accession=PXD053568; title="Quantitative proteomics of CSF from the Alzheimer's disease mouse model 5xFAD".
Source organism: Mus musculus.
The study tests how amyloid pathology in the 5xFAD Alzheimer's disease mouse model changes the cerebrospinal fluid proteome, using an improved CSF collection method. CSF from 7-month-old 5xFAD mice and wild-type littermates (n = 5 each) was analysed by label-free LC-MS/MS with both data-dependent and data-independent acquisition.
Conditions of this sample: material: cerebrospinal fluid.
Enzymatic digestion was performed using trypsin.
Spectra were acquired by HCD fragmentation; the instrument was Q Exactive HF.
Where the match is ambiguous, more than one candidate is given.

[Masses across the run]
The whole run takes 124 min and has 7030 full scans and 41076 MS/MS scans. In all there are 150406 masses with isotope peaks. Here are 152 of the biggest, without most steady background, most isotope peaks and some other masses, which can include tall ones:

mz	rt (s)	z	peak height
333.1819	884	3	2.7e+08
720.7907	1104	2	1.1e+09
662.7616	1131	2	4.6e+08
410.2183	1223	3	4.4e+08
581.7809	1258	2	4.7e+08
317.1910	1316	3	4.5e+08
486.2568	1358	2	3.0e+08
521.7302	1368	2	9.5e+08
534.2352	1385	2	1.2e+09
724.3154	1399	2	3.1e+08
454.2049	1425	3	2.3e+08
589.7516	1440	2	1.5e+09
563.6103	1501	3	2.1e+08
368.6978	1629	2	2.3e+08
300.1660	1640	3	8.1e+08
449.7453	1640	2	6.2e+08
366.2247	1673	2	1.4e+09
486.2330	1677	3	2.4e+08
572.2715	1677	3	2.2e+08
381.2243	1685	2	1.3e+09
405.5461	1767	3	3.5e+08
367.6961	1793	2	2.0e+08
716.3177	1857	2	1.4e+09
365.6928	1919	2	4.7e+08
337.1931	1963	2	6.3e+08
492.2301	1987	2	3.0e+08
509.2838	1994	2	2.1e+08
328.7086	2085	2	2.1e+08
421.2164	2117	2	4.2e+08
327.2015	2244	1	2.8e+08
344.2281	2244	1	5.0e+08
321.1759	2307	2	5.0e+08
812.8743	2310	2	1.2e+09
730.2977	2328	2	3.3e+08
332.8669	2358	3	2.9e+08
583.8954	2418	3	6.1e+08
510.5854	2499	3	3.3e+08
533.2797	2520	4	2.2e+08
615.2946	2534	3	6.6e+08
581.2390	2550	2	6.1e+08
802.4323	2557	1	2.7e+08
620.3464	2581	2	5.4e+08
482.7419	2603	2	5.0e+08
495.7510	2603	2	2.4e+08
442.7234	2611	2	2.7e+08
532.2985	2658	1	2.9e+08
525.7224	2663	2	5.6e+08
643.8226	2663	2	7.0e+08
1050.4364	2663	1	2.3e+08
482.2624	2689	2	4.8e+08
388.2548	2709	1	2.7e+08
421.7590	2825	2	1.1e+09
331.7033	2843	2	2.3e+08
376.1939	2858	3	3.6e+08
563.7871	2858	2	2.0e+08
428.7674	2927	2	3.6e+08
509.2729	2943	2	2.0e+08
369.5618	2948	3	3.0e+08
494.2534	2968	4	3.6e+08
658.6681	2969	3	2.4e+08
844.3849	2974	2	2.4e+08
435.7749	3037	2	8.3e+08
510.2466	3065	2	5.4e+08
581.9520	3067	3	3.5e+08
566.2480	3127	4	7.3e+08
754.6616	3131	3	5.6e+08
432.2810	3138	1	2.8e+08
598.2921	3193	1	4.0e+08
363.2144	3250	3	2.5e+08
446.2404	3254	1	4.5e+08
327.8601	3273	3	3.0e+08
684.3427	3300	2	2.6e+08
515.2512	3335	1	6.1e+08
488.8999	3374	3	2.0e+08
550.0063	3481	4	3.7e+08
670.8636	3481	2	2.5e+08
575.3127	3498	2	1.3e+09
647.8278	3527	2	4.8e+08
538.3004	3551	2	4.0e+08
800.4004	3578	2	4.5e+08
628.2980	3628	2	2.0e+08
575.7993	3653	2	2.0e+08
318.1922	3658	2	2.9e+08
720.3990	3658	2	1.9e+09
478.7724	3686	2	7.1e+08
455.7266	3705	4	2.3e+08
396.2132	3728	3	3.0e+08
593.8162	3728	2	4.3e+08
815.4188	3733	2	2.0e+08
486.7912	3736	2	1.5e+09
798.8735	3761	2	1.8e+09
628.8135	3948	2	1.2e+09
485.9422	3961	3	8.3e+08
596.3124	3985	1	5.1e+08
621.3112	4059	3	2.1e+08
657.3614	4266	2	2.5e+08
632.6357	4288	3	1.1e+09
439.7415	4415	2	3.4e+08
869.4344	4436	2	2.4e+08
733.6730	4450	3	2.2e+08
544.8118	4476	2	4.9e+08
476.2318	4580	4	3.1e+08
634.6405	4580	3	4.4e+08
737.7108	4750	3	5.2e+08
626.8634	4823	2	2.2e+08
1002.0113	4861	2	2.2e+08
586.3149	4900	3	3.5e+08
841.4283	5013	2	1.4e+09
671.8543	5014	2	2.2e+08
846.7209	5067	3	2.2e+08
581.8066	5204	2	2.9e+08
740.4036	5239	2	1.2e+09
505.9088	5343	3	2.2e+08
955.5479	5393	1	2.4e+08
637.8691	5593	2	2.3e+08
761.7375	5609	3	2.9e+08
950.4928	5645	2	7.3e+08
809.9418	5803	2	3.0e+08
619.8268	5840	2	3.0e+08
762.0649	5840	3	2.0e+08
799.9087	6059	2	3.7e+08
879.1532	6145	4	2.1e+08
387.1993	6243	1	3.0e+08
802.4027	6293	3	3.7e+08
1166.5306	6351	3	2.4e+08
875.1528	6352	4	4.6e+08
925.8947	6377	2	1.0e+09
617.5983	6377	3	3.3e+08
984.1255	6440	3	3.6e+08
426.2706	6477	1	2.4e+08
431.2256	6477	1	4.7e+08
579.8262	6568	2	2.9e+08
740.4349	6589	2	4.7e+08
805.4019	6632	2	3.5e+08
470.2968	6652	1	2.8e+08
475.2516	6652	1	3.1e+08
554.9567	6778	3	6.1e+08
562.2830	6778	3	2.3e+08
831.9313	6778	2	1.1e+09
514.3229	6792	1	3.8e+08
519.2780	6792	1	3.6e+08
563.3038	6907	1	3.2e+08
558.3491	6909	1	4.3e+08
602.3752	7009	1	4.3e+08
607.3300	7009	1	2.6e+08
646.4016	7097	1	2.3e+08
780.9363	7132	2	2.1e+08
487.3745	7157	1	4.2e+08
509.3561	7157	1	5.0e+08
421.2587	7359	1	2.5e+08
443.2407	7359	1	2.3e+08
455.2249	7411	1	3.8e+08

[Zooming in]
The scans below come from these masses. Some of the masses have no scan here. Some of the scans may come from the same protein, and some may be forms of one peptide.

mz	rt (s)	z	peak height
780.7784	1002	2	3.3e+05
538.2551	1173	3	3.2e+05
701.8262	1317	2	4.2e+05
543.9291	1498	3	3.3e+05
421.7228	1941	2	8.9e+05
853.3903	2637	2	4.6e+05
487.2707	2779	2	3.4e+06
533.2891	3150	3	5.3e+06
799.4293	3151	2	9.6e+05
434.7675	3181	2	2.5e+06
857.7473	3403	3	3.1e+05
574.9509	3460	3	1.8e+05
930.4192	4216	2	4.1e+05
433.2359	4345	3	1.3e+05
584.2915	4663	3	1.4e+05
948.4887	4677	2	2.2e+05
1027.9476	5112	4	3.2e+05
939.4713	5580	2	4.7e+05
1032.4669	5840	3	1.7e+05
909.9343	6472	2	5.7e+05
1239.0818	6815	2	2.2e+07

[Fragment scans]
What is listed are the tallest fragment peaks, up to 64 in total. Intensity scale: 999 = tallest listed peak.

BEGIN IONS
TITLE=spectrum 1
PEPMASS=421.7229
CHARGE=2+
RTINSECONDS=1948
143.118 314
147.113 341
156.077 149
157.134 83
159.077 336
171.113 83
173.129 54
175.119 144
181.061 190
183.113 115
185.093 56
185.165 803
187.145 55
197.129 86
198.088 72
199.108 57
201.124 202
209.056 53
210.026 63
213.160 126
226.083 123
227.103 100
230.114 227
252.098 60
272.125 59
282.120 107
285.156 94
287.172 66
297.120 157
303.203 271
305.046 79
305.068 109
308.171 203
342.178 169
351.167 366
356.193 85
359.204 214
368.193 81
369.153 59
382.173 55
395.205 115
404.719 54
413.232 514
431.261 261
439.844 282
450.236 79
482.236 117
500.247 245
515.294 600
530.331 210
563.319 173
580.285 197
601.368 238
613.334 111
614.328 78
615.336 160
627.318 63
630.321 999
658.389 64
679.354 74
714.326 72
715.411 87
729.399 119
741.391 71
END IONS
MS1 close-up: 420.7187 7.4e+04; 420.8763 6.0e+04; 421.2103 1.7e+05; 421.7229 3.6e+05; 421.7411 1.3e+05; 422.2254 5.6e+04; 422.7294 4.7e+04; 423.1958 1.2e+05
Proposed sequence: TGAISGHSL (0.80)
Protein: Plasma kallikrein (Klkb1, P26262), if the peptide is right
Ion assignments: 159.08 is b2, 500.25 is y5, 230.11 is b3, 201.12 is y2-H2O, 482.24 is y5-H2O, 395.21 is y4-H2O, 613.33 is y6, 356.19 is y3, 741.39 is y8

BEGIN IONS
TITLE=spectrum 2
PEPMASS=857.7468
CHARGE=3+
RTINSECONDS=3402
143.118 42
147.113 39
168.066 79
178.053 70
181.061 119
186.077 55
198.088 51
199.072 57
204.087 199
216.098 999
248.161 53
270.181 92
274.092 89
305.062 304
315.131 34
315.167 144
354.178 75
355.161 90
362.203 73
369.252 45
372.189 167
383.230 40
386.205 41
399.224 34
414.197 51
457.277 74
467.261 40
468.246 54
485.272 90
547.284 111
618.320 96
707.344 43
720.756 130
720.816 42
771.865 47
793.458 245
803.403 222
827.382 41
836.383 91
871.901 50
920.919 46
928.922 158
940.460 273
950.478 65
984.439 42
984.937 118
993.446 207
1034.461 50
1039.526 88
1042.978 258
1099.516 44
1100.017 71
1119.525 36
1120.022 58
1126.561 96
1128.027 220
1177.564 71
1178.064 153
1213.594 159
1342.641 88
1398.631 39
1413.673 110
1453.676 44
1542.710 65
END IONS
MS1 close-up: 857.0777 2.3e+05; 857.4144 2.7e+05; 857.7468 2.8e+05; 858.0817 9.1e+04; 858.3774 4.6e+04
Proposed sequence: SQVGIVENAEEAESSVHGQAGQNTK picked at isotope +2 (0.99)
Protein: Dentin sialophosphoprotein (Dspp, P97399)
Ion assignments: 216.10 is b2, 940.46 is y9, 1042.98 is y20 2+, 803.40 is y8, 1128.03 is y22 2+, 993.45 is y19 2+, 372.19 is b4, 1213.59 is y12, 928.92 is y18 2+, 1178.06 is y23 2+ isotope, 315.17 is b3, 984.94 is y19-NH3 2+, 547.28 is y5, 1413.67 is y14, 618.32 is y6, 1126.56 is y11, 270.18 is internal VGI, 836.38 is y16 2+, 485.27 is b5, 355.16 is b4-NH3, 1039.53 is y10, 1342.64 is y13, 354.18 is b4-H2O, 457.28 is a5, 362.20 is y3, 1177.56 is y23 2+, 1100.02 is y21 2+ isotope, 1542.71 is y15, 1120.02 is y22-NH3 2+ isotope, 199.07 is b2-NH3, 468.25 is b5-NH3, 248.16 is y2, 414.20 is internal VENA, 198.09 is b2-H2O, 1034.46 is y20-NH3 2+, 871.90 is y17 2+, 771.87 is y15 2+, 369.25 is internal VGIV, 1099.52 is y21 2+, 707.34 is y14 2+, 984.44 is y19-H2O 2+, 827.38 is y16-H2O 2+, 467.26 is b5-H2O, 147.11 is y1, 1119.53 is y22-NH3 2+, 315.13 is internal ENA, 399.22 is internal GIVE

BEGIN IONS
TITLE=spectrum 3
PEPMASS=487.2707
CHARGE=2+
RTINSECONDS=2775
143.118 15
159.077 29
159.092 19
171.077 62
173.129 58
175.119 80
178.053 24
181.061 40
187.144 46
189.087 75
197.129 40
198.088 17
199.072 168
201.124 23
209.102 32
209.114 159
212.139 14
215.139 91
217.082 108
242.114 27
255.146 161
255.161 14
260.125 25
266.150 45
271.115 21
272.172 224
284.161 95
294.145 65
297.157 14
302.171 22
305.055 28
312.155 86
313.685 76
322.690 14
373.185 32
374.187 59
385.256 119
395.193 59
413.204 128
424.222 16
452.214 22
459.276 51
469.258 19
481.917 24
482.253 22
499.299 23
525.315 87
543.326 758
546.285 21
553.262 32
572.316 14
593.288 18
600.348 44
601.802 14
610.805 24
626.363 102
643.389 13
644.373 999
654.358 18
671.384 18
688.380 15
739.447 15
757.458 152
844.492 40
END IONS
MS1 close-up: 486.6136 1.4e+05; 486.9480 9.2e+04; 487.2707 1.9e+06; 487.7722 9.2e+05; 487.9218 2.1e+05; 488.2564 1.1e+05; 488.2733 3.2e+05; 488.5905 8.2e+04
Proposed sequence: ESITGTLPR (0.99)
Protein: Plasma kallikrein (Klkb1, P26262)
Ion assignments: 644.37 is y6, 543.33 is y5, 272.17 is y2, 199.07 is b2-H2O, 255.15 is y2-NH3, 757.46 is y7, 413.20 is b4-H2O, 385.26 is y3, 217.08 is b2, 626.36 is y6-H2O, 215.14 is internal IT, 525.32 is y5-H2O, 312.16 is b3-H2O, 175.12 is y1, 313.69 is y6-H2O 2+, 189.09 is a2, 173.13 is internal SI-CO, 187.14 is internal IT-CO, 844.49 is y8, 197.13 is internal IT-H2O, 159.08 is internal TG, 242.11 is internal TGT-H2O, 260.13 is internal TGT, 201.12 is internal SI, 302.17 is a3, 739.45 is y7-H2O, 322.69 is y6 2+

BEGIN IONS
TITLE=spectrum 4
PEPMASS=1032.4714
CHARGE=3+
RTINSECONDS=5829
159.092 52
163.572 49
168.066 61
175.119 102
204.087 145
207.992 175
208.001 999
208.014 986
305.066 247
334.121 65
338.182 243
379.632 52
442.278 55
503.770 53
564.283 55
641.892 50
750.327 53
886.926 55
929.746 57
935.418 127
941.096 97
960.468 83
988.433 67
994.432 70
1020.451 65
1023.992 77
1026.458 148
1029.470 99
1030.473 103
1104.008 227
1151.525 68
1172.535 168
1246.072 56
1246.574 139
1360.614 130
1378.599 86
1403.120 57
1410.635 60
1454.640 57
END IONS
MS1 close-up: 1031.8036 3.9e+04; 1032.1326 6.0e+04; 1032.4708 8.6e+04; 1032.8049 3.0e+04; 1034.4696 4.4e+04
Proposed sequence: LC[+57.0215]TNNFHC[+57.0215]QFFTYATSAFYRPEYR picked at isotope +2 (0.90)
Protein: Plasma kallikrein (Klkb1, P26262)
Ion assignments: 338.18 is y2, 1104.01 is y17 2+, 1172.54 is y18 2+, 1246.57 is y19 2+ isotope, 175.12 is y1, 1378.60 is b22 2+, 1023.99 is y16 2+, 1410.64 is y22 2+, 1246.07 is y19 2+, 564.28 is y4, 750.33 is b6

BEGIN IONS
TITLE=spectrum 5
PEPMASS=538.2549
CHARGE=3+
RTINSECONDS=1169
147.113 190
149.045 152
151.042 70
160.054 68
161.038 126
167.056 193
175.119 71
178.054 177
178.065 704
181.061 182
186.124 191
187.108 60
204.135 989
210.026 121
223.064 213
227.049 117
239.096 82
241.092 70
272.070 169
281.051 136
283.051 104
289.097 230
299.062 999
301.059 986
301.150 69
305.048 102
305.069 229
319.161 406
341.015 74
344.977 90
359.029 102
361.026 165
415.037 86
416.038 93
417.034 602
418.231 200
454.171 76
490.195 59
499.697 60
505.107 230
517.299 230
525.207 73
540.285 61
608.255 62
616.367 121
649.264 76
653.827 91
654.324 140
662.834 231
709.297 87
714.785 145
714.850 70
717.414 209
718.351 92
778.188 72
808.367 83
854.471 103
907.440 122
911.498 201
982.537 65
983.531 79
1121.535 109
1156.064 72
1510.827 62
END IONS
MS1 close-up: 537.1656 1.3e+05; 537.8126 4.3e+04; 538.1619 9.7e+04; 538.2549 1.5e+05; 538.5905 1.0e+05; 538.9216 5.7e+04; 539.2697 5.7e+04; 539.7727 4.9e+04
Proposed sequence: C[+57.0215]QGGNNAGHTVVVDGK (0.99)
Protein: Adenylosuccinate synthetase isozyme 1 (Adss1, P28650)
Ion assignments: 204.14 is y2, 319.16 is y3, 662.83 is y14 2+, 289.10 is b2, 517.30 is y5, 717.41 is y7, 911.50 is y9, 418.23 is y4, 186.12 is y2-H2O, 147.11 is y1, 272.07 is b2-NH3, 654.32 is y14-NH3 2+, 616.37 is y6, 854.47 is y8, 718.35 is y15-NH3 2+, 653.83 is y14-H2O 2+, 301.15 is y3-H2O, 982.54 is y10, 187.11 is y2-NH3, 490.20 is b10-H2O 2+

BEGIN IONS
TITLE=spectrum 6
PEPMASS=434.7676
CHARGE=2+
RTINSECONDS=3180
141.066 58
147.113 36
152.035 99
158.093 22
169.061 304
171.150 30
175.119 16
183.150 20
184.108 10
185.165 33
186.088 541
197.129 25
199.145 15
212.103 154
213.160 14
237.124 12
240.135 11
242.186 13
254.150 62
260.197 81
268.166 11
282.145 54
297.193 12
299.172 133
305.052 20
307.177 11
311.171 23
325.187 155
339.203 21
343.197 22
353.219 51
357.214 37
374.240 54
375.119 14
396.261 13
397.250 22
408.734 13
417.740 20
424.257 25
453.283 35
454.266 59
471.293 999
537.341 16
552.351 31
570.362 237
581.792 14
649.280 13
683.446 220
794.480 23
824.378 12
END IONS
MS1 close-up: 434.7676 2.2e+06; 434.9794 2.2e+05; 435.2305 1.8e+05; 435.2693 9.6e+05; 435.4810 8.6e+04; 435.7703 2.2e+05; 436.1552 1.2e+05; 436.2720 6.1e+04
Proposed sequence: GQLVPNLK (0.99)
Protein: Carboxypeptidase N subunit 2 (Cpn2, Q9DBB9)
Ion assignments: 471.29 is y4, 186.09 is b2, 169.06 is b2-NH3, 570.36 is y5, 683.45 is y6, 325.19 is internal PNL, 212.10 is internal PN, 299.17 is b3, 260.20 is y2, 454.27 is y4-NH3, 282.15 is b3-NH3, 374.24 is y3, 357.21 is y3-NH3, 147.11 is y1, 453.28 is y4-H2O, 185.17 is internal LV-CO, 197.13 is internal VP, 424.26 is internal LVPN, 794.48 is y7-NH3, 311.17 is internal VPN, 158.09 is a2, 213.16 is internal LV, 242.19 is y2-H2O, 184.11 is internal PN-CO

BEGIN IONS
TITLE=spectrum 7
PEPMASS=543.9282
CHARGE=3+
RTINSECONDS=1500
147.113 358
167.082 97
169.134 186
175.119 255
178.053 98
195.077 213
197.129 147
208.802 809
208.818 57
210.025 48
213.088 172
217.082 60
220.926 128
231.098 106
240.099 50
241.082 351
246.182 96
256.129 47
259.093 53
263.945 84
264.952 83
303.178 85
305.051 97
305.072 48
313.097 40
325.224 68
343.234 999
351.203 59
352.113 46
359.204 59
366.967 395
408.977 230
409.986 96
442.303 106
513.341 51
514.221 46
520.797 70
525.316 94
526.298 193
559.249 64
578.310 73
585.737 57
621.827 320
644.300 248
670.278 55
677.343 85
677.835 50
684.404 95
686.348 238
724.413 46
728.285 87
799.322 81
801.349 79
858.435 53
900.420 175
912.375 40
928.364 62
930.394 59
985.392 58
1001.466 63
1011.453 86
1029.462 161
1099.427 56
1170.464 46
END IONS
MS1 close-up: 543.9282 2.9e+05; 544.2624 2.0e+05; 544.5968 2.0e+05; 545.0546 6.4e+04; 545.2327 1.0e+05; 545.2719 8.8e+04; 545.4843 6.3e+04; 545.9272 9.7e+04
Proposed sequence: EEESDRAEGNAVPVK (0.99)
Protein: N-acetylglucosamine-1-phosphotransferase subunits alpha/beta (Gnptab, Q69ZN6)
Ion assignments: 343.23 is y3, 147.11 is y1, 241.08 is b2-H2O, 621.83 is y12 2+, 686.35 is y13 2+, 169.13 is internal VP-CO, 197.13 is internal VP, 231.10 is a2, 442.30 is y4, 246.18 is y2, 684.40 is y7, 728.29 is b6-H2O, 677.34 is y13-H2O 2+, 799.32 is b7-H2O, 578.31 is y11 2+, 520.80 is y10 2+, 325.22 is y3-H2O, 928.36 is b8-H2O, 217.08 is internal ES, 985.39 is b9-H2O, 585.74 is b11-H2O 2+, 1099.43 is b10-H2O, 259.09 is b2, 513.34 is y5, 677.84 is y13-NH3 2+, 1170.46 is b11-H2O

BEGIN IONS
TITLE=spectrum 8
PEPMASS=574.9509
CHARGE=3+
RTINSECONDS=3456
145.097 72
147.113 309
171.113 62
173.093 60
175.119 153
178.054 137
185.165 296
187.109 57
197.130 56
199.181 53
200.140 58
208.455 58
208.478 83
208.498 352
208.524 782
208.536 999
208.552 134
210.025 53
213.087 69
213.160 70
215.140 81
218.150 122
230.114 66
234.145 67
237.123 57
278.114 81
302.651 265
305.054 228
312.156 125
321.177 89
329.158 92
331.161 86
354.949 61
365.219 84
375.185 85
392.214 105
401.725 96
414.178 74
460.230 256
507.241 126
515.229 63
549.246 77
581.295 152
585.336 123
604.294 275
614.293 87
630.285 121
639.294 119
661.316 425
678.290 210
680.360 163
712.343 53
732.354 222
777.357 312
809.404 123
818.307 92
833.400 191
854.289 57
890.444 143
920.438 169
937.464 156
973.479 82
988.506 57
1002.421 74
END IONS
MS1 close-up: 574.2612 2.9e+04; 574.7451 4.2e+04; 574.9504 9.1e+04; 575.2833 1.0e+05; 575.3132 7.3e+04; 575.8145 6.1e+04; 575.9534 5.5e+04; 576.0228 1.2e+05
Proposed sequence: YTFHEVITAGPDASSK (0.99)
Protein: Bifunctional heparan sulfate N-deacetylase/N-sulfotransferase 1 (Ndst1, Q3UHN9)
Ion assignments: 661.32 is y7, 777.36 is b6, 147.11 is y1, 604.29 is y6, 302.65 is y6 2+, 732.35 is y8, 678.29 is b5, 833.40 is y9, 890.44 is b7, 507.24 is y5, 392.21 is y4, 321.18 is y3, 331.16 is y7 2+, 375.19 is y4-NH3, 973.48 is b8-H2O, 549.25 is b4, 414.18 is internal FHE, 234.15 is y2, 230.11 is internal TAG, 515.23 is internal TFHE, 237.12 is a2
Another precursor seems to contribute: LVQEVTDFAK (2+), giving 213.16 is b2, 218.15 is y2, 365.22 is y3, 581.30 is y5, 680.36 is y6, 809.40 is y7, 937.46 is y8

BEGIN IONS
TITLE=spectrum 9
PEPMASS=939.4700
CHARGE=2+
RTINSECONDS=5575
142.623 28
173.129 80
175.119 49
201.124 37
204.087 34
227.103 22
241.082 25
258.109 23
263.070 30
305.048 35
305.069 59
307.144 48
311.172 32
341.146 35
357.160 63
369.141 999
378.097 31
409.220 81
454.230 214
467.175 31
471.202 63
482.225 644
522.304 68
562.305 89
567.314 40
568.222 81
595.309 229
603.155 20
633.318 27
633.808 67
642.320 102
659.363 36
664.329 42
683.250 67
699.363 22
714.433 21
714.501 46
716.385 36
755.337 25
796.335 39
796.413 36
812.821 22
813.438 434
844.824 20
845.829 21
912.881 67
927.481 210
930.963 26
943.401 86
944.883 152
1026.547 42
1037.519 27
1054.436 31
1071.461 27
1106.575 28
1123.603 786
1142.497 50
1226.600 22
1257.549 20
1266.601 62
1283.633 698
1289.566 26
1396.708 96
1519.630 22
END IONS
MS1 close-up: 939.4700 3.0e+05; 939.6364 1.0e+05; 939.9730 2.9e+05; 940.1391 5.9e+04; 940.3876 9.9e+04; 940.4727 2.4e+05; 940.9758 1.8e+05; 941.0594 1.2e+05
Proposed sequence: [-17.0265]-QEQLIC[+57.0215]PVNPGHLSFR (0.99)
Protein: Carboxypeptidase N subunit 2 (Cpn2, Q9DBB9)
Ion assignments: 369.14 is b3, 1123.60 is y10, 1283.63 is y11, 482.23 is b4, 813.44 is y7, 595.31 is b5, 454.23 is a4, 927.48 is y8, 642.32 is y11 2+, 1396.71 is y12, 562.31 is y10 2+, 409.22 is y3, 173.13 is internal LS-CO, 522.30 is y4, 633.81 is y11-NH3 2+, 471.20 is internal C[+57.0215]PVN, 357.16 is internal C[+57.0215]PV, 1266.60 is y11-NH3, 175.12 is y1, 1026.55 is y9, 567.31 is a5, 201.12 is internal LS, 716.39 is y6, 659.36 is y5, 796.41 is y7-NH3, 341.15 is a3, 311.17 is internal PVN, 1106.58 is y10-NH3, 633.32 is y11-H2O 2+, 930.96 is precursor-NH3 2+, 241.08 is b2, 755.34 is b6, 258.11 is internal EQ, 699.36 is y6-NH3

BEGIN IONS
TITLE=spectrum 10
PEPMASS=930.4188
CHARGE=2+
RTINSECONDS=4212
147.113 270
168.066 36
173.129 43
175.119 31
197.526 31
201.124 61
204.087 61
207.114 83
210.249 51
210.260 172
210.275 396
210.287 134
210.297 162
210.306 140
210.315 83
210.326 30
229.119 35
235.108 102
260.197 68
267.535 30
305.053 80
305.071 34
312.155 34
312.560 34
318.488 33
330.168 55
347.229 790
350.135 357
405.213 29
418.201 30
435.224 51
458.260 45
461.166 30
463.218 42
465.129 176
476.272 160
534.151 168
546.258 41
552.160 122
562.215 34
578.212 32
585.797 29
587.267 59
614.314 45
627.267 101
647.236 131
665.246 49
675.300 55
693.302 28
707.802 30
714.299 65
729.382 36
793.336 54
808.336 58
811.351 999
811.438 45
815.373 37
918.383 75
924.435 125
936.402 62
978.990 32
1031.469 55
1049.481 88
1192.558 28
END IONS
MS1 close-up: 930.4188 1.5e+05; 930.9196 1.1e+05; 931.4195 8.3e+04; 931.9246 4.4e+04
Proposed sequence: YADLTEDQLPSC[+47.9847]ESLK (0.90)
Protein: Phosphoglycerate mutase 1 (Pgam1, Q9DBJ1)
Ion assignments: 811.35 is y7, 347.23 is y3, 350.14 is b3, 147.11 is y1, 465.13 is internal PSC[+47.9847]E, 476.27 is y4, 924.44 is y8, 552.16 is internal PSC[+47.9847]ES, 235.11 is b2, 627.27 is y5, 1049.48 is b9, 207.11 is a2, 918.38 is b8-H2O, 260.20 is y2, 714.30 is y6, 936.40 is b8, 201.12 is internal SL, 808.34 is b7, 675.30 is b6-H2O, 330.17 is internal DLT, 1031.47 is b9-H2O, 793.34 is y7-H2O, 435.22 is a4, 665.25 is internal PSC[+47.9847]ESL, 458.26 is y4-H2O, 173.13 is internal SL-CO, 463.22 is b4, 546.26 is b5-H2O, 229.12 is internal DL, 312.16 is internal DLT-H2O

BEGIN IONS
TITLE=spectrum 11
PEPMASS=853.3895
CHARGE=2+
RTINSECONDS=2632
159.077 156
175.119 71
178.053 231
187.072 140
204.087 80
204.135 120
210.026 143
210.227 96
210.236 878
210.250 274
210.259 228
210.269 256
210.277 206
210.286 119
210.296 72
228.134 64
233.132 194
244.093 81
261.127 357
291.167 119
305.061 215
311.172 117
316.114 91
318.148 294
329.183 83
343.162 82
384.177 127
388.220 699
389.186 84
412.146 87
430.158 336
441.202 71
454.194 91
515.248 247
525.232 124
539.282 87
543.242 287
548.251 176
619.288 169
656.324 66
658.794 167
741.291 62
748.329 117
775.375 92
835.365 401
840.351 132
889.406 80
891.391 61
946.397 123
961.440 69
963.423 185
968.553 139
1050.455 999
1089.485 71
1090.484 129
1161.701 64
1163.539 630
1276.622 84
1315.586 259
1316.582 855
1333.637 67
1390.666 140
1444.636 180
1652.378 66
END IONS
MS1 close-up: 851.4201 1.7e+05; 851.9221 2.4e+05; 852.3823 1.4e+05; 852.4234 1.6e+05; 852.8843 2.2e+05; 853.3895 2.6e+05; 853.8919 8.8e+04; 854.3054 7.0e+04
Proposed sequence: DAEGGIISQSEAC[+57.0215]PSGK (0.99)
Protein: Dentin sialophosphoprotein (Dspp, P97399)
Ion assignments: 1050.46 is y10, 388.22 is y4, 1163.54 is y11, 835.37 is y8, 430.16 is b5, 543.24 is b6, 515.25 is a6, 963.42 is y9, 548.25 is y5, 619.29 is y6, 159.08 is a2, 1390.67 is y14, 187.07 is b2, 525.23 is b6-H2O, 946.40 is y9-NH3, 204.14 is y2, 291.17 is y3, 311.17 is internal ISQ-H2O, 748.33 is y7, 316.11 is b3, 412.15 is b5-H2O, 1276.62 is y12, 329.18 is internal ISQ, 244.09 is internal EGG, 1333.64 is y13, 656.32 is b7, 228.13 is internal GGI

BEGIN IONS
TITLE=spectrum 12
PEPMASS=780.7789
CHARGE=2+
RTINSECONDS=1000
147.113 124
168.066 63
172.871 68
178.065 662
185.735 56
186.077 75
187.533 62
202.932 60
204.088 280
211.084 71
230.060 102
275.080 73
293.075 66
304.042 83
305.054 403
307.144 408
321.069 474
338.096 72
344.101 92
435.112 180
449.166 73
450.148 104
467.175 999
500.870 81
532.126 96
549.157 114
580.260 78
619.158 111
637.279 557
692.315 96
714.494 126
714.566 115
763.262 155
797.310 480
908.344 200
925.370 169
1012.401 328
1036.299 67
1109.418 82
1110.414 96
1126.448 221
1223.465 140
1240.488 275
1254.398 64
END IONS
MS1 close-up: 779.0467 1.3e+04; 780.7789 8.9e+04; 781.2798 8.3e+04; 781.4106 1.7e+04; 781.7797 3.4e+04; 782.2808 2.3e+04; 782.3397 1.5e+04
Proposed sequence: C[+57.0215]C[+57.0215]NNSQC[+57.0215]GIC[+57.0215]C[+57.0215]K (0.99)
Protein: Hepcidin (Hamp, Q9EQ21)
Ion assignments: 467.18 is y3, 637.28 is y5, 797.31 is y6, 321.07 is b2, 307.14 is y2, 1012.40 is y8, 1240.49 is y10, 1126.45 is y9, 908.34 is y7-NH3, 435.11 is b3, 925.37 is y7, 1223.47 is y10-NH3, 147.11 is y1, 549.16 is b4, 619.16 is b5-NH3, 450.15 is y3-NH3, 532.13 is b4-NH3, 1110.41 is y9-NH3 isotope, 1109.42 is y9-NH3, 580.26 is y4, 449.17 is y3-H2O, 275.08 is internal C[+57.0215]N, 293.08 is a2

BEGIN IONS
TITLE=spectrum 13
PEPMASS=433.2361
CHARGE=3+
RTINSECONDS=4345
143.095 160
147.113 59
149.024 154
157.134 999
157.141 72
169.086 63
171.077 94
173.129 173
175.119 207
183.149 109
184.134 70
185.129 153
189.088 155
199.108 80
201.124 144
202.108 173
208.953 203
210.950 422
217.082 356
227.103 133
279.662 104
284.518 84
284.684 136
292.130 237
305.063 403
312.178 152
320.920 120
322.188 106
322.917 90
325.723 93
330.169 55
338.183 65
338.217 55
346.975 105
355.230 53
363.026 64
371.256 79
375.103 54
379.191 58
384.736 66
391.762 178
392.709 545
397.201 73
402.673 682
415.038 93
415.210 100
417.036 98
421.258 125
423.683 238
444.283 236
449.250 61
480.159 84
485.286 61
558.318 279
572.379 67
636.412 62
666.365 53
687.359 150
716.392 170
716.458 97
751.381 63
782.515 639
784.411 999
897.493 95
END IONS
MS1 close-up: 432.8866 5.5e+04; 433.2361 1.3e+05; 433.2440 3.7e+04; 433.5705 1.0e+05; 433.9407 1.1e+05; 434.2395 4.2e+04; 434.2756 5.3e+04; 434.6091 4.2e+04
Proposed sequence: AITDLPEHVFR (0.99)
Protein: Carboxypeptidase N subunit 2 (Cpn2, Q9DBB9)
Ion assignments: 157.13 is a2, 784.41 is y6, 392.71 is y6 2+, 558.32 is y4, 175.12 is y1, 185.13 is b2, 687.36 is y5, 421.26 is y3, 322.19 is y2, 279.66 is y4 2+, 897.49 is y7, 449.25 is y7 2+, 330.17 is internal ITD

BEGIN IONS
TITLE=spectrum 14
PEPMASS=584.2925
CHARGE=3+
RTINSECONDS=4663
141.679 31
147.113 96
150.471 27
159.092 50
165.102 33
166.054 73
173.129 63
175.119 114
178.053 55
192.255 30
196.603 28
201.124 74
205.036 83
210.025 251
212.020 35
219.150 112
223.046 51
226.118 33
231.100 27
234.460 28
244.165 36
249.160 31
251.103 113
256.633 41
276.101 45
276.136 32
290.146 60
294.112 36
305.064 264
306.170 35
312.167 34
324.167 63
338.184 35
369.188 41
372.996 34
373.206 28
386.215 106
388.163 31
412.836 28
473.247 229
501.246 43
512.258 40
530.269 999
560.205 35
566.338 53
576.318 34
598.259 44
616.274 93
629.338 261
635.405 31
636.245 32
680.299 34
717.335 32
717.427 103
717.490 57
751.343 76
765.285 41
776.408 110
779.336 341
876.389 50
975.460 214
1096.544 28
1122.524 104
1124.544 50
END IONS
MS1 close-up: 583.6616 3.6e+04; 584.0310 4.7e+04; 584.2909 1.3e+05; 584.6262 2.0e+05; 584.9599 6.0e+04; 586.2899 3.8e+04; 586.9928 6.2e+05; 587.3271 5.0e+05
Proposed sequence: DYLSHYPVFVGSGPGR (0.99)
Protein: Semaphorin-6B (Sema6b, O54951)
Ion assignments: 530.27 is y6, 779.34 is b6, 629.34 is y7, 473.25 is y5, 975.46 is b8, 175.12 is y1, 251.10 is a2, 776.41 is y8, 386.22 is y4, 1122.52 is b9, 616.27 is b5, 751.34 is a6, 201.12 is internal LS, 173.13 is internal LS-CO, 876.39 is b7, 598.26 is b5-H2O, 501.25 is internal YLSH, 256.63 is y6-H2O 2+, 369.19 is y4-NH3, 512.26 is y6-H2O, 338.18 is internal LSH, 306.17 is y7-H2O 2+, 312.17 is y3-NH3, 165.10 is y3 2+, 388.16 is internal SHY

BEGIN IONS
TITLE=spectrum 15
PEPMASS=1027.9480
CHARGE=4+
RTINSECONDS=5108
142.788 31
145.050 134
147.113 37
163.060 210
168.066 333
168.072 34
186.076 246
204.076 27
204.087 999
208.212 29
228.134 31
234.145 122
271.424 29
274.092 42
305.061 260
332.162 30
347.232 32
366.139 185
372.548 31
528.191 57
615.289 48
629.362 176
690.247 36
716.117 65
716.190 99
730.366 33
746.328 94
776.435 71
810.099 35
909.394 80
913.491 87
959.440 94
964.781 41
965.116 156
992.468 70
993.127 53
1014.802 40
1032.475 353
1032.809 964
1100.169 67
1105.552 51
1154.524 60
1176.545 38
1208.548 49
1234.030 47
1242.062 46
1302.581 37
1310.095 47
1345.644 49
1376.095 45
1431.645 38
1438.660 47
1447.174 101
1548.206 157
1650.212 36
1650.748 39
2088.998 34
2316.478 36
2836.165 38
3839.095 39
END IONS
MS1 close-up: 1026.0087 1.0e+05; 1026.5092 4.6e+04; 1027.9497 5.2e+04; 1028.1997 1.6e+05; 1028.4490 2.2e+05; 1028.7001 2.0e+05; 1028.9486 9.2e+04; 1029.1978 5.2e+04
Proposed sequence: YSVQHMYFTYN[+1216.4229]LSDTEHFPNAISK (0.90)
Protein: Lysosome-associated membrane glycoprotein 1 (Lamp1, P11438)
Ion assignments: 204.09 is oxonium HexNAc, 1032.81 is Y1 3+ isotope, 1032.48 is Y1 3+, 168.07 is oxonium HexNAc-2H2O, 186.08 is oxonium HexNAc-H2O, 366.14 is oxonium HexHexNAc, 629.36 is y6, 1548.21 is Y1 2+, 234.15 is y2, 746.33 is b6, 913.49 is y8, 909.39 is b7, 776.44 is y7, 1100.17 is Y2 3+, 528.19 is oxonium Hex2HexNAc, 1345.64 is y12, 615.29 is b5, 964.78 is Y0 3+, 147.11 is y1, 347.23 is y3, 228.13 is internal VQ, 332.16 is b3-H2O

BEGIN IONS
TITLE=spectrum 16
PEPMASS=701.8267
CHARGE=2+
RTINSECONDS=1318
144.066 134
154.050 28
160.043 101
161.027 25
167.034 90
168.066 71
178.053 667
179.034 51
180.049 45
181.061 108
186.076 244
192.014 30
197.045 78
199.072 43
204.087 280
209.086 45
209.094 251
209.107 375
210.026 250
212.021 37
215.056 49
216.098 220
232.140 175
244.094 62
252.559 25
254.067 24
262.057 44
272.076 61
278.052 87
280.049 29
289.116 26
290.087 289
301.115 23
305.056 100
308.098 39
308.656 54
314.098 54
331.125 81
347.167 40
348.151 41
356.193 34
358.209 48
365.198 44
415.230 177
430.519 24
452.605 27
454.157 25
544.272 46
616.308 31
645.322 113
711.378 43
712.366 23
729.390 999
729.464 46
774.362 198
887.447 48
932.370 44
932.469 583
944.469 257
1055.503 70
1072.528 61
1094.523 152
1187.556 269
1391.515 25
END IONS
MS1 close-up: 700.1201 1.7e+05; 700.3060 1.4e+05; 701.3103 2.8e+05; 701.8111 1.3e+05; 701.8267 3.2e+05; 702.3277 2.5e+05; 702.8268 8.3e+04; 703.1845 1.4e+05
Proposed sequence: SQDQGIETEGPNK (0.99)
Protein: Dentin sialophosphoprotein (Dspp, P97399)
Ion assignments: 1187.56 is y11, 944.47 is y9, 216.10 is b2, 774.36 is y7, 415.23 is y4, 645.32 is y6, 331.13 is b3, 1055.50 is y10-NH3, 1072.53 is y10, 314.10 is b3-NH3, 887.45 is y8, 358.21 is y3, 544.27 is y5, 199.07 is b2-NH3, 301.12 is internal DQG

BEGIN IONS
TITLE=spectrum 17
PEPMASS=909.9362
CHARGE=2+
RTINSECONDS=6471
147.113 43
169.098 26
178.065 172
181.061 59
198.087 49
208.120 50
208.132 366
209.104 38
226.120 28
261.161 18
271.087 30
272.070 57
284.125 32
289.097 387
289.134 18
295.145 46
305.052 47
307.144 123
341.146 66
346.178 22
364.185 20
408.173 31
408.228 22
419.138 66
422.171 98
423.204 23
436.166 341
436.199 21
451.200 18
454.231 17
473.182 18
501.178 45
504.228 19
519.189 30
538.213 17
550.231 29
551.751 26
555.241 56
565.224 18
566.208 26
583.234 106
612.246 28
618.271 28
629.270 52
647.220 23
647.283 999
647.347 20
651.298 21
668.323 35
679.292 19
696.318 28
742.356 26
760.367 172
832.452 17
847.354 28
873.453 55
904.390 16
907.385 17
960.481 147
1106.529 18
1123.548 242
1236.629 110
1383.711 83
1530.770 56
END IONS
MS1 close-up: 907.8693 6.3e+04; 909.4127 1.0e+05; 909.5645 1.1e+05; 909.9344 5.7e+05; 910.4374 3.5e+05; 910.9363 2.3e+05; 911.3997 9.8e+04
Proposed sequence: C[+57.0215]QFFIYSLLPQDC[+57.0215]K (0.99)
Protein: Plasma kallikrein (Klkb1, P26262)
Ion assignments: 647.28 is y5, 289.10 is b2, 436.17 is b3, 1123.55 is y9, 760.37 is y6, 960.48 is y8, 307.14 is y2, 1236.63 is y10, 583.23 is b4, 422.17 is y3, 1383.71 is y11, 341.15 is internal PQD, 419.14 is b3-NH3, 272.07 is b2-NH3, 1530.77 is y12, 555.24 is a4, 873.45 is y7, 629.27 is y5-H2O, 295.15 is internal FF, 501.18 is internal PQDC[+57.0215], 147.11 is y1, 668.32 is a5, 408.17 is a3, 271.09 is b2-H2O, 550.23 is y4, 696.32 is b5, 226.12 is internal PQ, 742.36 is y6-H2O, 566.21 is b4-NH3, 423.20 is internal QFF, 408.23 is internal FFI, 346.18 is internal IYS-H2O, 364.19 is internal IYS, 679.29 is b5-NH3, 289.13 is y2-H2O, 565.22 is b4-H2O, 261.16 is internal FI, 1106.53 is y9-NH3, 454.23 is internal LPQD

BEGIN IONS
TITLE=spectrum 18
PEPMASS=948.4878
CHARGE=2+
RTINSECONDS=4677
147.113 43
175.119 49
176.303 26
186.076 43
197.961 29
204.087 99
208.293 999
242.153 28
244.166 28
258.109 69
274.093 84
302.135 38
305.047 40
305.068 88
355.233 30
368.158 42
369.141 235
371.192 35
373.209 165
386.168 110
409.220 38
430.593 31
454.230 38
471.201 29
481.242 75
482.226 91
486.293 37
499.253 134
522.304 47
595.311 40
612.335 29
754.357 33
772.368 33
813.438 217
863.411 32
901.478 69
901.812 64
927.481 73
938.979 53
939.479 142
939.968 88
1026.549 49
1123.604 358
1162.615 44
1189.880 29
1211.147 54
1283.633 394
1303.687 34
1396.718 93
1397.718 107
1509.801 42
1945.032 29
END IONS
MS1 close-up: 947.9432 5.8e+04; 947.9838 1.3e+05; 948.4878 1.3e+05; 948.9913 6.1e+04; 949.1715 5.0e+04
Proposed sequence: QEQLIC[+57.0215]PVNPGHLSFR picked at isotope +1 (0.99)
Protein: Carboxypeptidase N subunit 2 (Cpn2, Q9DBB9)
Ion assignments: 1283.63 is y11, 1123.60 is y10, 369.14 is b3-NH3, 813.44 is y7, 939.48 is precursor-NH3 2+, 499.25 is b4, 386.17 is b3, 1397.72 is y12 isotope, 1396.72 is y12, 482.23 is b4-NH3, 481.24 is b4-H2O, 927.48 is y8, 258.11 is b2, 938.98 is precursor-H2O 2+, 175.12 is y1, 1026.55 is y9, 522.30 is y4, 1509.80 is y13, 368.16 is b3-H2O, 595.31 is b5-NH3, 409.22 is y3, 371.19 is internal EQL, 772.37 is b6, 754.36 is b6-H2O, 355.23 is internal QLI, 612.34 is b5, 471.20 is internal C[+57.0215]PVN, 242.15 is internal QL

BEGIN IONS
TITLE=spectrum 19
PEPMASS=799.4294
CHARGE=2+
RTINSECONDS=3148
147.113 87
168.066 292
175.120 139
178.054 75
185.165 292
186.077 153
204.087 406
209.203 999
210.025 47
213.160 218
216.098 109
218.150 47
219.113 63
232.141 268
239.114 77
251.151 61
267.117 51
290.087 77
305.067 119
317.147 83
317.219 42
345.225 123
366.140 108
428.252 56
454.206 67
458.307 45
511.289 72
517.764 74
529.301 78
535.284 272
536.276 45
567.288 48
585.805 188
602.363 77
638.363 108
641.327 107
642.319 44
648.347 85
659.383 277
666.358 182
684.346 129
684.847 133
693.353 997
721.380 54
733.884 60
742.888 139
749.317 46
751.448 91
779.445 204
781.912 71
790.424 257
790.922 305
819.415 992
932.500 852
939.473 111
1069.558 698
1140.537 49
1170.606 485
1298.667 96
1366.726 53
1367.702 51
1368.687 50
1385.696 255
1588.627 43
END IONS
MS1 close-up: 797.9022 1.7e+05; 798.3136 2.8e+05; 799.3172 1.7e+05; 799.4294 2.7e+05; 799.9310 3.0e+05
Proposed sequence: LVSQTHLC[+57.0215]GGSIIGR (0.99)
Protein: Plasma kallikrein (Klkb1, P26262)
Ion assignments: 693.35 is y13 2+, 819.42 is y8, 932.50 is y9, 1069.56 is y10, 1170.61 is y11, 790.92 is precursor-NH3 2+, 185.17 is a2, 659.38 is y7, 535.28 is y10 2+, 232.14 is y2, 790.42 is precursor-H2O 2+, 1385.70 is y13, 213.16 is b2, 779.45 is b7, 585.81 is y11 2+, 666.36 is b6, 742.89 is y14 2+, 175.12 is y1, 684.85 is y13-H2O 2+ isotope, 684.35 is y13-H2O 2+, 345.23 is y3, 939.47 is b8, 216.10 is internal SQ, 638.36 is a6, 641.33 is y12-NH3 2+, 1298.67 is y12, 751.45 is a7, 648.35 is b6-H2O, 317.15 is internal SQT, 529.30 is b5, 239.11 is internal TH, 602.36 is y6, 511.29 is b5-H2O, 454.21 is internal SQTH, 251.15 is internal HL, 733.88 is y14-H2O 2+, 428.25 is b4, 1366.73 is b13, 458.31 is y4

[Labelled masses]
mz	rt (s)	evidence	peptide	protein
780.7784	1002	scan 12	C[+57.0215]C[+57.0215]NNSQC[+57.0215]GIC[+57.0215]C[+57.0215]K	Hamp
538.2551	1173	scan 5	C[+57.0215]QGGNNAGHTVVVDGK	Adss1
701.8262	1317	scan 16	SQDQGIETEGPNK	Dspp
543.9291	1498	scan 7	EEESDRAEGNAVPVK	Gnptab
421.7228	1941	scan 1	TGAISGHSL (uncertain)	Klkb1, if the peptide is right
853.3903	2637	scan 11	DAEGGIISQSEAC[+57.0215]PSGK	Dspp
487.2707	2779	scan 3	ESITGTLPR	Klkb1
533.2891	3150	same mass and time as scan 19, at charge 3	LVSQTHLC[+57.0215]GGSIIGR	Klkb1
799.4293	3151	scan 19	LVSQTHLC[+57.0215]GGSIIGR	Klkb1
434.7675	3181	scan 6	GQLVPNLK	Cpn2
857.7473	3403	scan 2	SQVGIVENAEEAESSVHGQAGQNTK picked at isotope +2	Dspp
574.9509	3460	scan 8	YTFHEVITAGPDASSK	Ndst1
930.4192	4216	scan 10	YADLTEDQLPSC[+47.9847]ESLK	Pgam1
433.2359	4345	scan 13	AITDLPEHVFR	Cpn2
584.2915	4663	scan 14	DYLSHYPVFVGSGPGR	Sema6b
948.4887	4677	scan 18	QEQLIC[+57.0215]PVNPGHLSFR picked at isotope +1	Cpn2
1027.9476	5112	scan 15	YSVQHMYFTYN[+1216.4229]LSDTEHFPNAISK	Lamp1
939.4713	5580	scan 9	[-17.0265]-QEQLIC[+57.0215]PVNPGHLSFR	Cpn2
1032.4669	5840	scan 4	LC[+57.0215]TNNFHC[+57.0215]QFFTYATSAFYRPEYR picked at isotope +2	Klkb1
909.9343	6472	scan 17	C[+57.0215]QFFIYSLLPQDC[+57.0215]K	Klkb1
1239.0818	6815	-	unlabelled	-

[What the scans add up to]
- Scans 2, 11 and 16: 3 peptides of Dentin sialophosphoprotein (Dspp, P97399). These scans cover residues 138-162 and 342-371 of its 934 residues.
- Scans 3, 4, 17 and 19: 4 peptides of Plasma kallikrein (Klkb1, P26262). These scans cover residues 81-89, 140-163, 328-341 and 412-426 of its 638 residues. Scan 1 may belong here too.
- Scans 6, 9, 13 and 18: 3 peptides of Carboxypeptidase N subunit 2 (Cpn2, Q9DBB9). These scans cover residues 324-334 and 432-455 of its 547 residues.